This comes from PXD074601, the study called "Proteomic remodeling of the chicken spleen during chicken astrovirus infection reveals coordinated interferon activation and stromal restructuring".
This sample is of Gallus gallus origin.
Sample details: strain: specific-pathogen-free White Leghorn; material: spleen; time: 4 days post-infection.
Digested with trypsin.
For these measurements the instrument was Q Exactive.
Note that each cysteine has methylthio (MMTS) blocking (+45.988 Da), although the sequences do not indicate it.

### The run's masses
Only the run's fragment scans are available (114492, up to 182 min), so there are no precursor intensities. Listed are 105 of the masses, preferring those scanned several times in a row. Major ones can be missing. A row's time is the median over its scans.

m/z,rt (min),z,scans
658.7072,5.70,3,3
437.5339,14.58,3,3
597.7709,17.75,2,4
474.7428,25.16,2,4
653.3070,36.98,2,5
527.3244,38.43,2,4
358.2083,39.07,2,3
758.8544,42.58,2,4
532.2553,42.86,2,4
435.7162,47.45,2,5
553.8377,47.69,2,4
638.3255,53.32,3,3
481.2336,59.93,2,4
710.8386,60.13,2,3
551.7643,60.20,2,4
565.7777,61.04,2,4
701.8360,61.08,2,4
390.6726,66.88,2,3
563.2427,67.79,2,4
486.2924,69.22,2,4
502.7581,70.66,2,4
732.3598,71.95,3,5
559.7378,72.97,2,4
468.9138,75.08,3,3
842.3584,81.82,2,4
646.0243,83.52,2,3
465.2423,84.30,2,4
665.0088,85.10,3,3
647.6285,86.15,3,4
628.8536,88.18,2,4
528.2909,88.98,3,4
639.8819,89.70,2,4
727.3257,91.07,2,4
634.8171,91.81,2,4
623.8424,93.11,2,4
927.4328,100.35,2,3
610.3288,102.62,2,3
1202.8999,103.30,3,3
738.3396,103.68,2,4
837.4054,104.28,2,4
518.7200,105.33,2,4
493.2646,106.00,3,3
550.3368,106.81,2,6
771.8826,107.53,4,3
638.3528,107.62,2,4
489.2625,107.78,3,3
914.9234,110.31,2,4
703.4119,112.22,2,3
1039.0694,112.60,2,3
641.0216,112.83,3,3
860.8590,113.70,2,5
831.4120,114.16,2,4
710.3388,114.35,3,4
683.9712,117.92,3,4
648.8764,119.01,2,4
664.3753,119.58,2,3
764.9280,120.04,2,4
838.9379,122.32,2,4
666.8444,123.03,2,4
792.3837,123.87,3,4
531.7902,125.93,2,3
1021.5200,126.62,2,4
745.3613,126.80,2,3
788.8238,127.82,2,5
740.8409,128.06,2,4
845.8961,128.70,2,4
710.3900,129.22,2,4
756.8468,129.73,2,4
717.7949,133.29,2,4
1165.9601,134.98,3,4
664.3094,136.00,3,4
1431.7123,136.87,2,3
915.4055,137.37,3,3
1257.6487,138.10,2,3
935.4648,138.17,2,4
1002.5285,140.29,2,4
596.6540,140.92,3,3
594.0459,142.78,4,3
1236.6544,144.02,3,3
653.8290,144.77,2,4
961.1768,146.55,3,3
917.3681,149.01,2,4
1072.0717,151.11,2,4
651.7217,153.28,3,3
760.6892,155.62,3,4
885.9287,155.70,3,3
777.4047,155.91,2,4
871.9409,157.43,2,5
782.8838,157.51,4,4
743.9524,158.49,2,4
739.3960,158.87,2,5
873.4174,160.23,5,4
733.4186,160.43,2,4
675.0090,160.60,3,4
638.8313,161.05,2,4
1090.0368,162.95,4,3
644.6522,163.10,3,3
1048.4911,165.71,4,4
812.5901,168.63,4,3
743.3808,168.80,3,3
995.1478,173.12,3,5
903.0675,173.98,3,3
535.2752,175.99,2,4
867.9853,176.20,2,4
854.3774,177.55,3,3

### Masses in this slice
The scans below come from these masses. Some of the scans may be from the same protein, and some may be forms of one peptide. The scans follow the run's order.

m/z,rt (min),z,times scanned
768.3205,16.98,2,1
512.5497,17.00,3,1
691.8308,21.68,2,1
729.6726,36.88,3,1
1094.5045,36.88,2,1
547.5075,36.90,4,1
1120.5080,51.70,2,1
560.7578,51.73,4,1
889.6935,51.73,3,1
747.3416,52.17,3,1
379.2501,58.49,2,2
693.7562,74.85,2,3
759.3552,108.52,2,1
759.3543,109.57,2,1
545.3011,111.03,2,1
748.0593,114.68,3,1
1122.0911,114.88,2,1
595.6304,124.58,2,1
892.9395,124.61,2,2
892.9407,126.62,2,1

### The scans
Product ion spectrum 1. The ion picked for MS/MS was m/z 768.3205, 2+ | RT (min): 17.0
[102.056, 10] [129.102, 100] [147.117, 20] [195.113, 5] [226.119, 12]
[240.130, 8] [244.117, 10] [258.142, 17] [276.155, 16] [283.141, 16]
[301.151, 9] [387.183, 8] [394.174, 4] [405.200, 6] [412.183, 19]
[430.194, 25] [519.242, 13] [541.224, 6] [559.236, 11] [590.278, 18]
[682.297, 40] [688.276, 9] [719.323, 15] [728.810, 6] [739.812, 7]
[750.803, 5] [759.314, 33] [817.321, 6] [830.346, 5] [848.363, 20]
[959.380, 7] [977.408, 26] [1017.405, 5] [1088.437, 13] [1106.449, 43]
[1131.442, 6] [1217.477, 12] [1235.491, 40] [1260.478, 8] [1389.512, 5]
Possible identities: {"GDKEEEEEANEEK": "very high, 99%"}
Identified fragments: 276.16 [y2+], 405.20 [y3+], 519.24 [y4+], 590.28 [y5+], 719.32 [y6+], 848.36 [y7+], 977.41 [y8+], 1106.45 [y9+], 1235.49 [y10+], 682.30 [y11++], 739.81 [y12++], 301.15 [b3+], 430.19 [b4+], 559.24 [b5+], 688.28 [b6+], 817.32 [b7+], 1017.41 [b9+], 1131.44 [b10+], 1260.48 [b11+], 129.10 [y1-H2O+], 258.14 [y2-H2O+], 387.18 [y3-H2O+], 830.35 [y7-H2O+], 1088.44 [y9-H2O+], 1217.48 [y10-H2O+], 283.14 [b3-H2O+], 412.18 [b4-H2O+], 541.22 [b5-H2O+], 759.31 [prec-H2O++], 102.06 [immonium E]

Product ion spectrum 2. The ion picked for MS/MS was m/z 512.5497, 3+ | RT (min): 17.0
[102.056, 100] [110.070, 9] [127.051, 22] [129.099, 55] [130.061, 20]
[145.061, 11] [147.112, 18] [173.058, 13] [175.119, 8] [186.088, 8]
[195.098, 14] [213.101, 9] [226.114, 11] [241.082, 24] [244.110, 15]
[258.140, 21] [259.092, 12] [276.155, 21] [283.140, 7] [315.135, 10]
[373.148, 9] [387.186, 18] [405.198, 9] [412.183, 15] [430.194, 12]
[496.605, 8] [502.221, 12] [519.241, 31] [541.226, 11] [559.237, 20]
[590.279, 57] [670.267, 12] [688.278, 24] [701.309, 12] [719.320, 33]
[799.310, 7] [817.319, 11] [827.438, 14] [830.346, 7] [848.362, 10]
The same neutral mass as scan 1, in a different charge state and at about the same time. Recurring here: that scan's b6+, b7+, y2+, y3+, y4+, y5+, y6+ and y7+.
Possible identities: {"GDKEEEEEANEEK": "very high, 99%"}
Identified fragments: 147.11 [y1+], 276.16 [y2+], 405.20 [y3+], 519.24 [y4+], 590.28 [y5+], 719.32 [y6+], 848.36 [y7+], 173.06 [b2+], 430.19 [b4+], 559.24 [b5+], 688.28 [b6+], 817.32 [b7+], 387.19 [y3-H2O+], 701.31 [y6-H2O+], 830.35 [y7-H2O+], 283.14 [b3-H2O+], 412.18 [b4-H2O+], 541.23 [b5-H2O+], 670.27 [b6-H2O+], 799.31 [b7-H2O+], 145.06 [a2+], 186.09 [internal AN], 241.08 [internal EE-H2O], 259.09 [internal EE], 102.06 [immonium E]

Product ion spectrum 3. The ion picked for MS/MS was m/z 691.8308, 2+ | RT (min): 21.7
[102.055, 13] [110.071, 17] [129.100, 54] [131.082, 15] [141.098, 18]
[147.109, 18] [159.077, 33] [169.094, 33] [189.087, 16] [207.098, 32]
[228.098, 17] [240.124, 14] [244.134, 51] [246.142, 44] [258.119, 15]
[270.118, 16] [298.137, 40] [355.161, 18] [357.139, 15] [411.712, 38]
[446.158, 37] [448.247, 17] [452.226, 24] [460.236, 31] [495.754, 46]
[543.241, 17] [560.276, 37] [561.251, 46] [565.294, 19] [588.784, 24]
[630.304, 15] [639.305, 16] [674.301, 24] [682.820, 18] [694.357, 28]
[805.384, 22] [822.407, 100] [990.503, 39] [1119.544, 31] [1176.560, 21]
Possible identities: not identified

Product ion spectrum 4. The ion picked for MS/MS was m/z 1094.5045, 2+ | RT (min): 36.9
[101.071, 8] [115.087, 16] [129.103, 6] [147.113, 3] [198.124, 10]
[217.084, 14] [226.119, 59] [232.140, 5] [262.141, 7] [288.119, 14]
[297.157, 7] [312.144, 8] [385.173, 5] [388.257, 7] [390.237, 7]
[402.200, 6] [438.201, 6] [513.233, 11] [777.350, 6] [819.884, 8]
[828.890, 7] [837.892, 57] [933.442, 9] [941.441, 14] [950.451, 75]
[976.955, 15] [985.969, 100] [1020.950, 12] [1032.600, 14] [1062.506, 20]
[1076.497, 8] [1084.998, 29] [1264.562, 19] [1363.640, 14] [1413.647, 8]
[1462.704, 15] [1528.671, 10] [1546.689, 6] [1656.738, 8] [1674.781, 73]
Possible identities: {"TDAPQPDVVSDEREEEKDK via the M+1 peak": "very high, 99%"}
Identified fragments: 147.11 [y1+], 262.14 [y2+], 390.24 [y3+], 777.35 [y6+], 1062.51 [y8+], 1264.56 [y10+], 1363.64 [y11+], 1462.70 [y12+], 1674.78 [y14+], 837.89 [y14++], 950.45 [y16++], 985.97 [y17++], 217.08 [b2+], 288.12 [b3+], 385.17 [b4+], 513.23 [b5+], 1020.95 [b18++], 129.10 [y1-H2O+], 828.89 [y14-H2O++], 941.44 [y16-H2O++], 976.96 [y17-H2O++], 1085.00 [prec-H2O++], 198.12 [internal PQ-CO], 226.12 [internal PQ], 297.16 [internal APQ], 438.20 [internal PQPD], 101.07 [immonium Q]

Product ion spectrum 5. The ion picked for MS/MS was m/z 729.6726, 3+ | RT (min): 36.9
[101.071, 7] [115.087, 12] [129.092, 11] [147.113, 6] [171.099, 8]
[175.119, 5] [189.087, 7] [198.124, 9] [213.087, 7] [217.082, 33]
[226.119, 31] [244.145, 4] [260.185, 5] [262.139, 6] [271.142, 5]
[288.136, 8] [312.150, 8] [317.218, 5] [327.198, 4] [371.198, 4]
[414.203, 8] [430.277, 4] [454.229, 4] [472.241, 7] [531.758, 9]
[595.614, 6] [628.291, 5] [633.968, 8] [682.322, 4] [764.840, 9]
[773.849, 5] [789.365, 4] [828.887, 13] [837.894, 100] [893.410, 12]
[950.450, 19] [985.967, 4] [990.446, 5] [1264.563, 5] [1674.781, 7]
Possible identities: {"TDAPQPDVVSDEREEEKDK": "very high, 99%"}
Identified fragments: 147.11 [y1+], 262.14 [y2+], 531.76 [y8++], 1264.56 [y10+], 682.32 [y11++], 789.37 [y13++], 1674.78 [y14+], 837.89 [y14++], 950.45 [y16++], 633.97 [y16+++], 985.97 [y17++], 217.08 [b2+], 828.89 [y14-H2O++], 893.41 [y15-NH3++], 189.09 [a2+], 198.12 [internal PQ-CO], 213.09 [internal PD], 226.12 [internal PQ], 101.07 [immonium Q]

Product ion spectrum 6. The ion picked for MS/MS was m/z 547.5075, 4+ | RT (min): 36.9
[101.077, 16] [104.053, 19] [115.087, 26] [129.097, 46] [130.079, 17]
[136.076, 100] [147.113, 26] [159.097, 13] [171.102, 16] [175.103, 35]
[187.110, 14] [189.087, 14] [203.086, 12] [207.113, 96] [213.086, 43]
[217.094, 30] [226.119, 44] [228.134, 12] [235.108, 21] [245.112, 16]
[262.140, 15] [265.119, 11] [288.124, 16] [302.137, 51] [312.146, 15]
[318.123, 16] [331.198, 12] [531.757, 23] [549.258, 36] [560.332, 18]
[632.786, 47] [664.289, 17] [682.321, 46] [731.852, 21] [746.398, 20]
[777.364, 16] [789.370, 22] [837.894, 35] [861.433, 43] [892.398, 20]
Same neutral mass as scan 5, in a different charge state and at about the same time. The peaks in common include that scan's y1+, y2+, y8++, y11++, y13++ and y14++.
Possible identities: {"TDAPQPDVVSDEREEEKDK": "very high, 99%"}
Identified fragments: 147.11 [y1+], 262.14 [y2+], 777.36 [y6+], 531.76 [y8++], 632.79 [y10++], 682.32 [y11++], 731.85 [y12++], 789.37 [y13++], 837.89 [y14++], 245.11 [y2-NH3+], 187.11 [y3-NH3++], 189.09 [a2+], 302.14 [internal VSD]

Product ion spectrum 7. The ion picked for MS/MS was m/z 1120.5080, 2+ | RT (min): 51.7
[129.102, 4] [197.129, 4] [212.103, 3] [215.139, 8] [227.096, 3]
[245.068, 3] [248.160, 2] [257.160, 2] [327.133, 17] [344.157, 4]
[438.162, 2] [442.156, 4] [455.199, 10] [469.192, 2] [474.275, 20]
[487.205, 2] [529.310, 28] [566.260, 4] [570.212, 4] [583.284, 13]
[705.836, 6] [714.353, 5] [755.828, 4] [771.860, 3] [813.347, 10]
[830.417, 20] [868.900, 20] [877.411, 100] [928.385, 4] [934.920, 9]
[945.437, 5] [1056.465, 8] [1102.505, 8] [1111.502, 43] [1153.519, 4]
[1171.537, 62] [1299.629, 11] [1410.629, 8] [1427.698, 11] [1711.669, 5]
Possible identities: {"EIEDPNDQKPEDWDERPK": "very high, 99%"}
Identified fragments: 529.31 [y4+], 830.42 [y6+], 945.44 [y7+], 1171.54 [y9+], 1299.63 [y10+], 1427.70 [y11+], 714.35 [y11++], 771.86 [y12++], 877.41 [y14++], 934.92 [y15++], 487.21 [b4+], 1410.63 [b12+], 129.10 [y1-H2O+], 1056.47 [y8-H2O+], 1153.52 [y9-H2O+], 705.84 [y11-NH3++], 868.90 [y14-NH3++], 469.19 [b4-H2O+], 215.14 [a2+], 1111.50 [prec-H2O++], 212.10 [internal PN], 257.16 [internal QK], 442.16 [internal DPND], 583.28 [internal PNDQK]

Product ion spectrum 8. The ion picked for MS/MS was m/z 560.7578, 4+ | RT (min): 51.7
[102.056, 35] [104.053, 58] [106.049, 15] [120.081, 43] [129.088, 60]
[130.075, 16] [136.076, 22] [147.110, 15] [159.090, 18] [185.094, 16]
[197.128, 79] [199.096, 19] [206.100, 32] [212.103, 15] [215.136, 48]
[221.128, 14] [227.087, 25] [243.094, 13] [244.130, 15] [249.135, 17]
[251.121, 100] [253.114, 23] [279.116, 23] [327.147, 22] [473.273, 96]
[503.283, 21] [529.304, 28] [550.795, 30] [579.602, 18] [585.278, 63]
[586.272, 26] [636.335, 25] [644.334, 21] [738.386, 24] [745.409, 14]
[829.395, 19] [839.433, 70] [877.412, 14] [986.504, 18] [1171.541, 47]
Same neutral mass as scan 7, in a different charge state and at about the same time. The peaks in common include that scan's y4+, y9+ and y14++.
Possible identities: {"EIEDPNDQKPEDWDERPK": "high, 90%"}
Identified fragments: 147.11 [y1+], 529.30 [y4+], 644.33 [y5+], 1171.54 [y9+], 586.27 [y9++], 877.41 [y14++], 585.28 [y14+++], 102.06 [a1+], 215.14 [a2+], 159.09 [immonium W]

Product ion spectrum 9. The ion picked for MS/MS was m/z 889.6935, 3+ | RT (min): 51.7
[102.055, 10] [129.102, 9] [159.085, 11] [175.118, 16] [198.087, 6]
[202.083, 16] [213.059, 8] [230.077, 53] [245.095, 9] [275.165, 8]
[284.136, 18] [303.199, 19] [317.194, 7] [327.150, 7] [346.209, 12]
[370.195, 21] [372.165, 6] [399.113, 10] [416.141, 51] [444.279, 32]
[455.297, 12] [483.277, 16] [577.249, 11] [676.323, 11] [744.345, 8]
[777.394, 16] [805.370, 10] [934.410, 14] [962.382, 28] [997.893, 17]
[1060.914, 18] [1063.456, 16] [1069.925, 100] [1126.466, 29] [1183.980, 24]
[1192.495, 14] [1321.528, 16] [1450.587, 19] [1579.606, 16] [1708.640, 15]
Possible identities: {"NDADIGSASQEEEEEEEEEEDRK": "very high, 99%"}
Identified fragments: 676.32 [y5+], 805.37 [y6+], 934.41 [y7+], 1063.46 [y8+], 1192.50 [y9+], 1321.53 [y10+], 1450.59 [y11+], 1579.61 [y12+], 1708.64 [y13+], 962.38 [y15++], 997.89 [y16++], 1069.93 [y18++], 1126.47 [y19++], 1183.98 [y20++], 230.08 [b2+], 416.14 [b4+], 129.10 [y1-H2O+], 1060.91 [y18-H2O++], 399.11 [b4-NH3+], 202.08 [a2+], 102.06 [immonium E]

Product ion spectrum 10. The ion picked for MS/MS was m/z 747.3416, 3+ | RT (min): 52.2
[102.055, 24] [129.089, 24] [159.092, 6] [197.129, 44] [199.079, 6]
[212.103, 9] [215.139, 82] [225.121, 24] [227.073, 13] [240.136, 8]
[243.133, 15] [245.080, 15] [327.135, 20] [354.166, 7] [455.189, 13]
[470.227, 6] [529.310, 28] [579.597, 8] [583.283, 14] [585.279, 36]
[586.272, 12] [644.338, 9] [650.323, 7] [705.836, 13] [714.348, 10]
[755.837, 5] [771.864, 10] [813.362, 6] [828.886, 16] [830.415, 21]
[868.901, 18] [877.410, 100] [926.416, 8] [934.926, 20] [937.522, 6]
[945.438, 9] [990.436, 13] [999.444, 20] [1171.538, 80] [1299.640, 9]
The same neutral mass as scan 8, in a different charge state and at about the same time. The peaks in common include scan 8's y4+, y5+, y9+, y9++ and y14++.
Possible identities: {"EIEDPNDQKPEDWDERPK": "very high, 99%"}
Identified fragments: 529.31 [y4+], 644.34 [y5+], 830.42 [y6+], 945.44 [y7+], 1171.54 [y9+], 586.27 [y9++], 1299.64 [y10+], 650.32 [y10++], 714.35 [y11++], 771.86 [y12++], 828.89 [y13++], 877.41 [y14++], 934.93 [y15++], 999.44 [y16++], 243.13 [b2+], 705.84 [y11-NH3++], 868.90 [y14-NH3++], 926.42 [y15-NH3++], 990.44 [y16-H2O++], 225.12 [b2-H2O+], 354.17 [b3-H2O+], 102.06 [a1+], 215.14 [a2+], 212.10 [internal PN], 455.19 [internal PNDQ], 470.23 [internal KPED], 583.28 [internal PNDQK], 159.09 [immonium W]

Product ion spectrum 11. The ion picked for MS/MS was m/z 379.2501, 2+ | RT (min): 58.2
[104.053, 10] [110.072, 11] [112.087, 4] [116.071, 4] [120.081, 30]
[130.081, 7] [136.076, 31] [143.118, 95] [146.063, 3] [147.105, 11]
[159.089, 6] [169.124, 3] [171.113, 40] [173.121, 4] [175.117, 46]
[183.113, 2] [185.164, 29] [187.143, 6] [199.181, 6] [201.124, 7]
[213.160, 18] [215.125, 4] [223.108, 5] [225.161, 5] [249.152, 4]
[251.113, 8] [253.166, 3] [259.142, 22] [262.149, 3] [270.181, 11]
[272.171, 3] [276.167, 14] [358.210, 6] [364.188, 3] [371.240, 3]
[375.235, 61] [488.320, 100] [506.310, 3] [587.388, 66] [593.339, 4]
Possible identities: {"GLVLVTR": "high, 85%", "something unlisted": "very low, 15%"}
Identified fragments: 175.12 [y1+], 276.17 [y2+], 375.24 [y3+], 488.32 [y4+], 587.39 [y5+], 171.11 [b2+], 270.18 [b3+], 259.14 [y2-NH3+], 358.21 [y3-NH3+], 143.12 [a2+], 183.11 [internal VT-H2O], 185.16 [internal LV-CO], 201.12 [internal VT], 213.16 [internal LV], 112.09 [immonium R-NH3]

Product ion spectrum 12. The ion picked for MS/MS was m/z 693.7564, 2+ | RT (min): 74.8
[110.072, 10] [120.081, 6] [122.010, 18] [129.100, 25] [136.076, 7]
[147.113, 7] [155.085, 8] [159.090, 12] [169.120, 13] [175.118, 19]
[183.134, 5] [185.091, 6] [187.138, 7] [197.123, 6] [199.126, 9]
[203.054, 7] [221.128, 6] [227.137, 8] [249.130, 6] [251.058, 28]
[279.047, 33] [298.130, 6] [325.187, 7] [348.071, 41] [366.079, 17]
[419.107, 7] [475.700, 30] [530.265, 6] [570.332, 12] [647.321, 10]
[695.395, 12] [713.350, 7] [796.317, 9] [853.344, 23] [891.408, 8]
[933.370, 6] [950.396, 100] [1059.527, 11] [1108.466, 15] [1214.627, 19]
Possible identities: {"CESAPGCGTWQR": "very high, 99%"}
Identified fragments: 175.12 [y1+], 647.32 [y5+], 796.32 [y6+], 853.34 [y7+], 950.40 [y8+], 475.70 [y8++], 1108.47 [y10+], 279.05 [b2+], 366.08 [b3+], 933.37 [y8-NH3+], 348.07 [b3-H2O+], 419.11 [b4-H2O+], 122.01 [a1+], 159.09 [immonium W]

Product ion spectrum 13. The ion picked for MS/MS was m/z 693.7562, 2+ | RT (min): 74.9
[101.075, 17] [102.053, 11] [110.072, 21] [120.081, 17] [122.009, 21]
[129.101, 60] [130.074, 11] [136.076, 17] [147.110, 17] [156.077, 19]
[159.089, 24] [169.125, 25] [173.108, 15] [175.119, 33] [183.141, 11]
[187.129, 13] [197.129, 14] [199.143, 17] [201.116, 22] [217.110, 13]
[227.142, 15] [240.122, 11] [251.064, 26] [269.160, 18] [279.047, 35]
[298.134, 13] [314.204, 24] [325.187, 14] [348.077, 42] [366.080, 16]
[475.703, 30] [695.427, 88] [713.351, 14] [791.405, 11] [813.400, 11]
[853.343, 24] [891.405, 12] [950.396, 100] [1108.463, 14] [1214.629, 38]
The same precursor as scan 12 and at about the same time. The peaks in common include scan 12's b2+, b3+, y1+, y7+, y8+, y8++ and y10+.
Possible identities: {"CESAPGCGTWQR": "moderate, 80%", "something unlisted": "very low, 20%"}
Identified fragments: 175.12 [y1+], 853.34 [y7+], 950.40 [y8+], 475.70 [y8++], 1108.46 [y10+], 279.05 [b2+], 366.08 [b3+], 122.01 [a1+], 159.09 [immonium W]

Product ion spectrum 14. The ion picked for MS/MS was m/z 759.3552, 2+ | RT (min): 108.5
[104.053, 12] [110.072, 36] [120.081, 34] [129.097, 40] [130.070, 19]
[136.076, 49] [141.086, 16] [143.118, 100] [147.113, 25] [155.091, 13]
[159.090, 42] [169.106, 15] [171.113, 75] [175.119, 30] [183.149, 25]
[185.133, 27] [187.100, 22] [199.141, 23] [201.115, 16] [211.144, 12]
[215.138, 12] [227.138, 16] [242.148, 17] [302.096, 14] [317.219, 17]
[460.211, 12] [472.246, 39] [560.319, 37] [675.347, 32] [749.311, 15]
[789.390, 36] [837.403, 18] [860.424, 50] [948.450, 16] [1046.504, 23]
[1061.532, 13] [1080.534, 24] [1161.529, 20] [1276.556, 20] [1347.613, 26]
Possible identities: {"AVADDWANDGWGLK": "very high, 99%"}
Identified fragments: 147.11 [y1+], 317.22 [y3+], 560.32 [y5+], 675.35 [y6+], 789.39 [y7+], 860.42 [y8+], 1046.50 [y9+], 1161.53 [y10+], 1276.56 [y11+], 171.11 [b2+], 242.15 [b3+], 143.12 [a2+], 302.10 [internal ADD], 159.09 [immonium W]

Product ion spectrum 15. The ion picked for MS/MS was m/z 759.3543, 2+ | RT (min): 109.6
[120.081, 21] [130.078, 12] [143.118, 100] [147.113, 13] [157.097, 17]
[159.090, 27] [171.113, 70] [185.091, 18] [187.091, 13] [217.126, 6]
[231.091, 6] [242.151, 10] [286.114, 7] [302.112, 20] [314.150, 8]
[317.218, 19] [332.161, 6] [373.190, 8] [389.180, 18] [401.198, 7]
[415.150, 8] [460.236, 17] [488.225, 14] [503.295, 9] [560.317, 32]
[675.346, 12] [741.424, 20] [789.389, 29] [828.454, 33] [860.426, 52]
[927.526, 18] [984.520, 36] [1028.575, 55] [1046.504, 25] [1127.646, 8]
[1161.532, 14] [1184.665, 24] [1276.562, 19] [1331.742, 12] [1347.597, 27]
The same precursor as scan 14. Shared peaks include that scan's y3+, y5+, y6+, y7+, y8+, y9+, y10+ and y11+.
Possible identities: {"AVADDWANDGWGLK": "very high, 99%"}
Identified fragments: 147.11 [y1+], 317.22 [y3+], 503.30 [y4+], 560.32 [y5+], 675.35 [y6+], 789.39 [y7+], 860.43 [y8+], 1046.50 [y9+], 1161.53 [y10+], 1276.56 [y11+], 1347.60 [y12+], 171.11 [b2+], 242.15 [b3+], 143.12 [a2+], 302.11 [internal DW], 159.09 [immonium W]

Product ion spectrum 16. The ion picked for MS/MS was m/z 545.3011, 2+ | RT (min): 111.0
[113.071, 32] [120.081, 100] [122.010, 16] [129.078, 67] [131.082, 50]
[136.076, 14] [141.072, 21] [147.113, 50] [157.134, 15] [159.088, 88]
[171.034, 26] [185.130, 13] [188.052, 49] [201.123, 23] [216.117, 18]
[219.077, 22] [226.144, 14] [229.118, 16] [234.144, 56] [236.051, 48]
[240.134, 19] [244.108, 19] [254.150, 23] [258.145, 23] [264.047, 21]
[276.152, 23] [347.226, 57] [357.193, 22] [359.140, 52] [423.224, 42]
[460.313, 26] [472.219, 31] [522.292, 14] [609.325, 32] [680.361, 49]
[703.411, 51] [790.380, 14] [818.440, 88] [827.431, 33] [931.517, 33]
Possible identities: {"GTLDGWILSK": "very high, 99%"}
Identified fragments: 147.11 [y1+], 234.14 [y2+], 347.23 [y3+], 460.31 [y4+], 703.41 [y6+], 818.44 [y7+], 931.52 [y8+], 254.15 [b3-H2O+], 131.08 [a2+], 357.19 [internal GWI], 472.22 [internal LDGW]
Apparently also in the isolation window: NCFASVFEK (2+), giving 264.05 [b2+], 423.22 [y3+], 522.29 [y4+], 609.33 [y5+], 680.36 [y6+], 827.43 [y7+]

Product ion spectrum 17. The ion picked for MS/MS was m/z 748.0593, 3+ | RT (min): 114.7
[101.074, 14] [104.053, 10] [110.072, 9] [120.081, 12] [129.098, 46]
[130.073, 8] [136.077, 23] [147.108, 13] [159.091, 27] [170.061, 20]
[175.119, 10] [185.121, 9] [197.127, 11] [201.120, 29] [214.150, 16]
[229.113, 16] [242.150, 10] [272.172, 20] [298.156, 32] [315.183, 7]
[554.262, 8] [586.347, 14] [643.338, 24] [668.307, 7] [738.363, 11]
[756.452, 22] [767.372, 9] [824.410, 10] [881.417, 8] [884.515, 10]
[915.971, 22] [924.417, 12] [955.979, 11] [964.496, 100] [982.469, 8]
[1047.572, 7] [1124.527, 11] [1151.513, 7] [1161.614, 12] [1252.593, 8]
Possible identities: {"WKPPMIDNVNYQGIWKPR": "very high, 99%"}
Identified fragments: 175.12 [y1+], 272.17 [y2+], 586.35 [y4+], 756.45 [y6+], 884.52 [y7+], 1047.57 [y8+], 1161.61 [y9+], 915.97 [y15++], 964.50 [y16++], 643.34 [y16+++], 315.18 [b2+], 955.98 [y16-NH3++], 298.16 [b2-NH3+], 554.26 [internal PPMID], 668.31 [internal PPMIDN], 104.05 [immonium M], 136.08 [immonium Y], 159.09 [immonium W]

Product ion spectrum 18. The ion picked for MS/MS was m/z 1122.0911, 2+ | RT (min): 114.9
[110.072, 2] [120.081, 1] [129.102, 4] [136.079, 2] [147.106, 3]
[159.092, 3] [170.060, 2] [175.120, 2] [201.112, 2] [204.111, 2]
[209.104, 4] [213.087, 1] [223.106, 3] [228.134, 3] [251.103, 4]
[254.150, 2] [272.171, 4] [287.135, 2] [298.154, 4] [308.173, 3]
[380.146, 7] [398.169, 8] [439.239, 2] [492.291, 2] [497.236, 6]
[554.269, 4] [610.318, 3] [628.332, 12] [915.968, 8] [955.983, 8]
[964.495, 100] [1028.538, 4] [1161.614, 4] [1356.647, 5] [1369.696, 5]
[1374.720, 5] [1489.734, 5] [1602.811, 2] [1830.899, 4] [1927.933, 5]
Possible identities: {"WKPPMIDNVNYQGIWKPR via the M+1 peak": "high, 90%"}
Identified fragments: 175.12 [y1+], 272.17 [y2+], 1161.61 [y9+], 1374.72 [y11+], 1489.73 [y12+], 1602.81 [y13+], 1830.90 [y15+], 915.97 [y15++], 964.50 [y16++], 1028.54 [y17++], 955.98 [y16-NH3++], 298.15 [b2-NH3+], 439.24 [internal PPMI], 159.09 [immonium W]

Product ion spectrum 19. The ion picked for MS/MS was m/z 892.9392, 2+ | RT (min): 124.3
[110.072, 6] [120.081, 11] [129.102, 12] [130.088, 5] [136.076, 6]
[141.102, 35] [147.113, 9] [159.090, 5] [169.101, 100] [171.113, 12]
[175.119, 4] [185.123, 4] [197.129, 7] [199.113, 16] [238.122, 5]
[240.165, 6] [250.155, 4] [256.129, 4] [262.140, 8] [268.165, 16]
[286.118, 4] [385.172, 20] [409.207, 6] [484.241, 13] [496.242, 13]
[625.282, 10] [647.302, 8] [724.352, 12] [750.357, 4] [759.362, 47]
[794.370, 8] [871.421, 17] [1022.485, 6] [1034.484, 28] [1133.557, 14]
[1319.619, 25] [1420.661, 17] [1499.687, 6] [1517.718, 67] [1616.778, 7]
Possible identities: {"APVPTGEVYFVESFDK": "very high, 99%"}
Identified fragments: 147.11 [y1+], 262.14 [y2+], 409.21 [y3+], 496.24 [y4+], 625.28 [y5+], 724.35 [y6+], 871.42 [y7+], 1034.48 [y8+], 1133.56 [y9+], 1319.62 [y11+], 1420.66 [y12+], 1517.72 [y13+], 759.36 [y13++], 1616.78 [y14+], 268.17 [b3+], 129.10 [y1-H2O+], 130.09 [y1-NH3+], 750.36 [y13-H2O++], 250.16 [b3-H2O+], 141.10 [a2+], 197.13 [internal PV], 256.13 [internal PTG], 385.17 [internal PTGE], 484.24 [internal PTGEV], 647.30 [internal PTGEVY], 120.08 [immonium F], 136.08 [immonium Y]

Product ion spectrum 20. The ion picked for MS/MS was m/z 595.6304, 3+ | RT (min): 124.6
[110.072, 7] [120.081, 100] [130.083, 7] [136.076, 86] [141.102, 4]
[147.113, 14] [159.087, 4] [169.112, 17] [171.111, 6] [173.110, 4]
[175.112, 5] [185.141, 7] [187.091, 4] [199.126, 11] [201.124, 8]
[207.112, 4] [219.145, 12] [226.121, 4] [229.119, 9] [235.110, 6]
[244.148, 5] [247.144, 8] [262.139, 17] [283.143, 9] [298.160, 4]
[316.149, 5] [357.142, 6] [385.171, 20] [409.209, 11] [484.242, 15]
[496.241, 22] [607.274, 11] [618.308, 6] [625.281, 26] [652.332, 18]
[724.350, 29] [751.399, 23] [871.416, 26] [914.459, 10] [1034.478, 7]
The same neutral mass as scan 19, in a different charge state and at about the same time. Recurring here: that scan's y1+, y2+, y3+, y4+, y5+, y6+, y7+ and y8+.
Possible identities: {"APVPTGEVYFVESFDK": "very high, 99%"}
Identified fragments: 147.11 [y1+], 262.14 [y2+], 409.21 [y3+], 496.24 [y4+], 625.28 [y5+], 724.35 [y6+], 871.42 [y7+], 1034.48 [y8+], 652.33 [b7+], 751.40 [b8+], 914.46 [b9+], 607.27 [y5-H2O+], 141.10 [a2+], 201.12 [internal EV-CO], 229.12 [internal EV], 247.14 [internal FV], 316.15 [internal VES], 385.17 [internal PTGE], 484.24 [internal PTGEV], 120.08 [immonium F], 136.08 [immonium Y]

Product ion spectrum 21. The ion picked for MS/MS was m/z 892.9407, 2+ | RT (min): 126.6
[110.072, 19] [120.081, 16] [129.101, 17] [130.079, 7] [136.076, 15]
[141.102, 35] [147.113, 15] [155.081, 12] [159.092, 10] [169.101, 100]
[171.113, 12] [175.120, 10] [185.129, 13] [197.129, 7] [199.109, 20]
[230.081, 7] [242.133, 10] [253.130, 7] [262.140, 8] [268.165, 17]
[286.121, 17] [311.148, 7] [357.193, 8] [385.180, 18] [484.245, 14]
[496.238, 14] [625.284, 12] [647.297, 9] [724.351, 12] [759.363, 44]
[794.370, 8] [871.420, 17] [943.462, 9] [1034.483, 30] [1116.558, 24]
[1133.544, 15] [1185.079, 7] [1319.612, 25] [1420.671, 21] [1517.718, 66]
The same neutral mass as scan 20, in a different charge state, but 2 min later. Recurring here: scan 20's y1+, y2+, y4+, y5+, y6+, y7+ and y8+.
Possible identities: {"APVPTGEVYFVESFDK": "very high, 99%"}
Identified fragments: 147.11 [y1+], 262.14 [y2+], 496.24 [y4+], 625.28 [y5+], 724.35 [y6+], 871.42 [y7+], 1034.48 [y8+], 1133.54 [y9+], 1319.61 [y11+], 1420.67 [y12+], 1517.72 [y13+], 759.36 [y13++], 268.17 [b3+], 129.10 [y1-H2O+], 141.10 [a2+], 171.11 [internal PT-CO], 197.13 [internal PV], 199.11 [internal PT], 120.08 [immonium F], 136.08 [immonium Y]

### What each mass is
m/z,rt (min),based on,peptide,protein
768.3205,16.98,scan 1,GDKEEEEEANEEK,Calnexin (Q5ZMF5)
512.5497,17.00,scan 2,GDKEEEEEANEEK,Calnexin (Q5ZMF5)
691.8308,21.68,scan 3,not assigned,-
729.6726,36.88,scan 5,TDAPQPDVVSDEREEEKDK,Calnexin (Q5ZMF5)
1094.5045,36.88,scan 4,TDAPQPDVVSDEREEEKDK via the M+1 peak,Calnexin (Q5ZMF5)
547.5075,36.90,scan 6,TDAPQPDVVSDEREEEKDK,Calnexin (Q5ZMF5)
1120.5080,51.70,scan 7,EIEDPNDQKPEDWDERPK,Calnexin (Q5ZMF5)
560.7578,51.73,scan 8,EIEDPNDQKPEDWDERPK,Calnexin (Q5ZMF5)
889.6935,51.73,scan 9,NDADIGSASQEEEEEEEEEEDRK,Calnexin (Q5ZMF5)
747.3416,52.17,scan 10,EIEDPNDQKPEDWDERPK,Calnexin (Q5ZMF5)
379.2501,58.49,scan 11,GLVLVTR,Calnexin (Q5ZMF5)
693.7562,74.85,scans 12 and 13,CESAPGCGTWQR,Calnexin (Q5ZMF5)
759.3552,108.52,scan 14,AVADDWANDGWGLK,Calnexin (Q5ZMF5)
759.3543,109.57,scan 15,AVADDWANDGWGLK,Calnexin (Q5ZMF5)
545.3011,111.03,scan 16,GTLDGWILSK,Calnexin (Q5ZMF5)
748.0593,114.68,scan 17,WKPPMIDNVNYQGIWKPR,Calnexin (Q5ZMF5)
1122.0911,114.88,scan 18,WKPPMIDNVNYQGIWKPR via the M+1 peak,Calnexin (Q5ZMF5)
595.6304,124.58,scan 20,APVPTGEVYFVESFDK,Calnexin (Q5ZMF5)
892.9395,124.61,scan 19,APVPTGEVYFVESFDK,Calnexin (Q5ZMF5)
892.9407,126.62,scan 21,APVPTGEVYFVESFDK,Calnexin (Q5ZMF5)

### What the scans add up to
- Scans 1, 2, 4, 5, 6, 7, 8, 9, 10, 11, 12, 14, 15, 16, 17, 18, 19, 20 and 21: 10 peptides of Calnexin (RCJMB04_2d15, Q5ZMF5). These scans cover residues 63-88, 120-126, 276-293, 361-372, 384-401, 446-459, 518-549 and 556-578 of its 599 residues. Scan 13 may belong here too.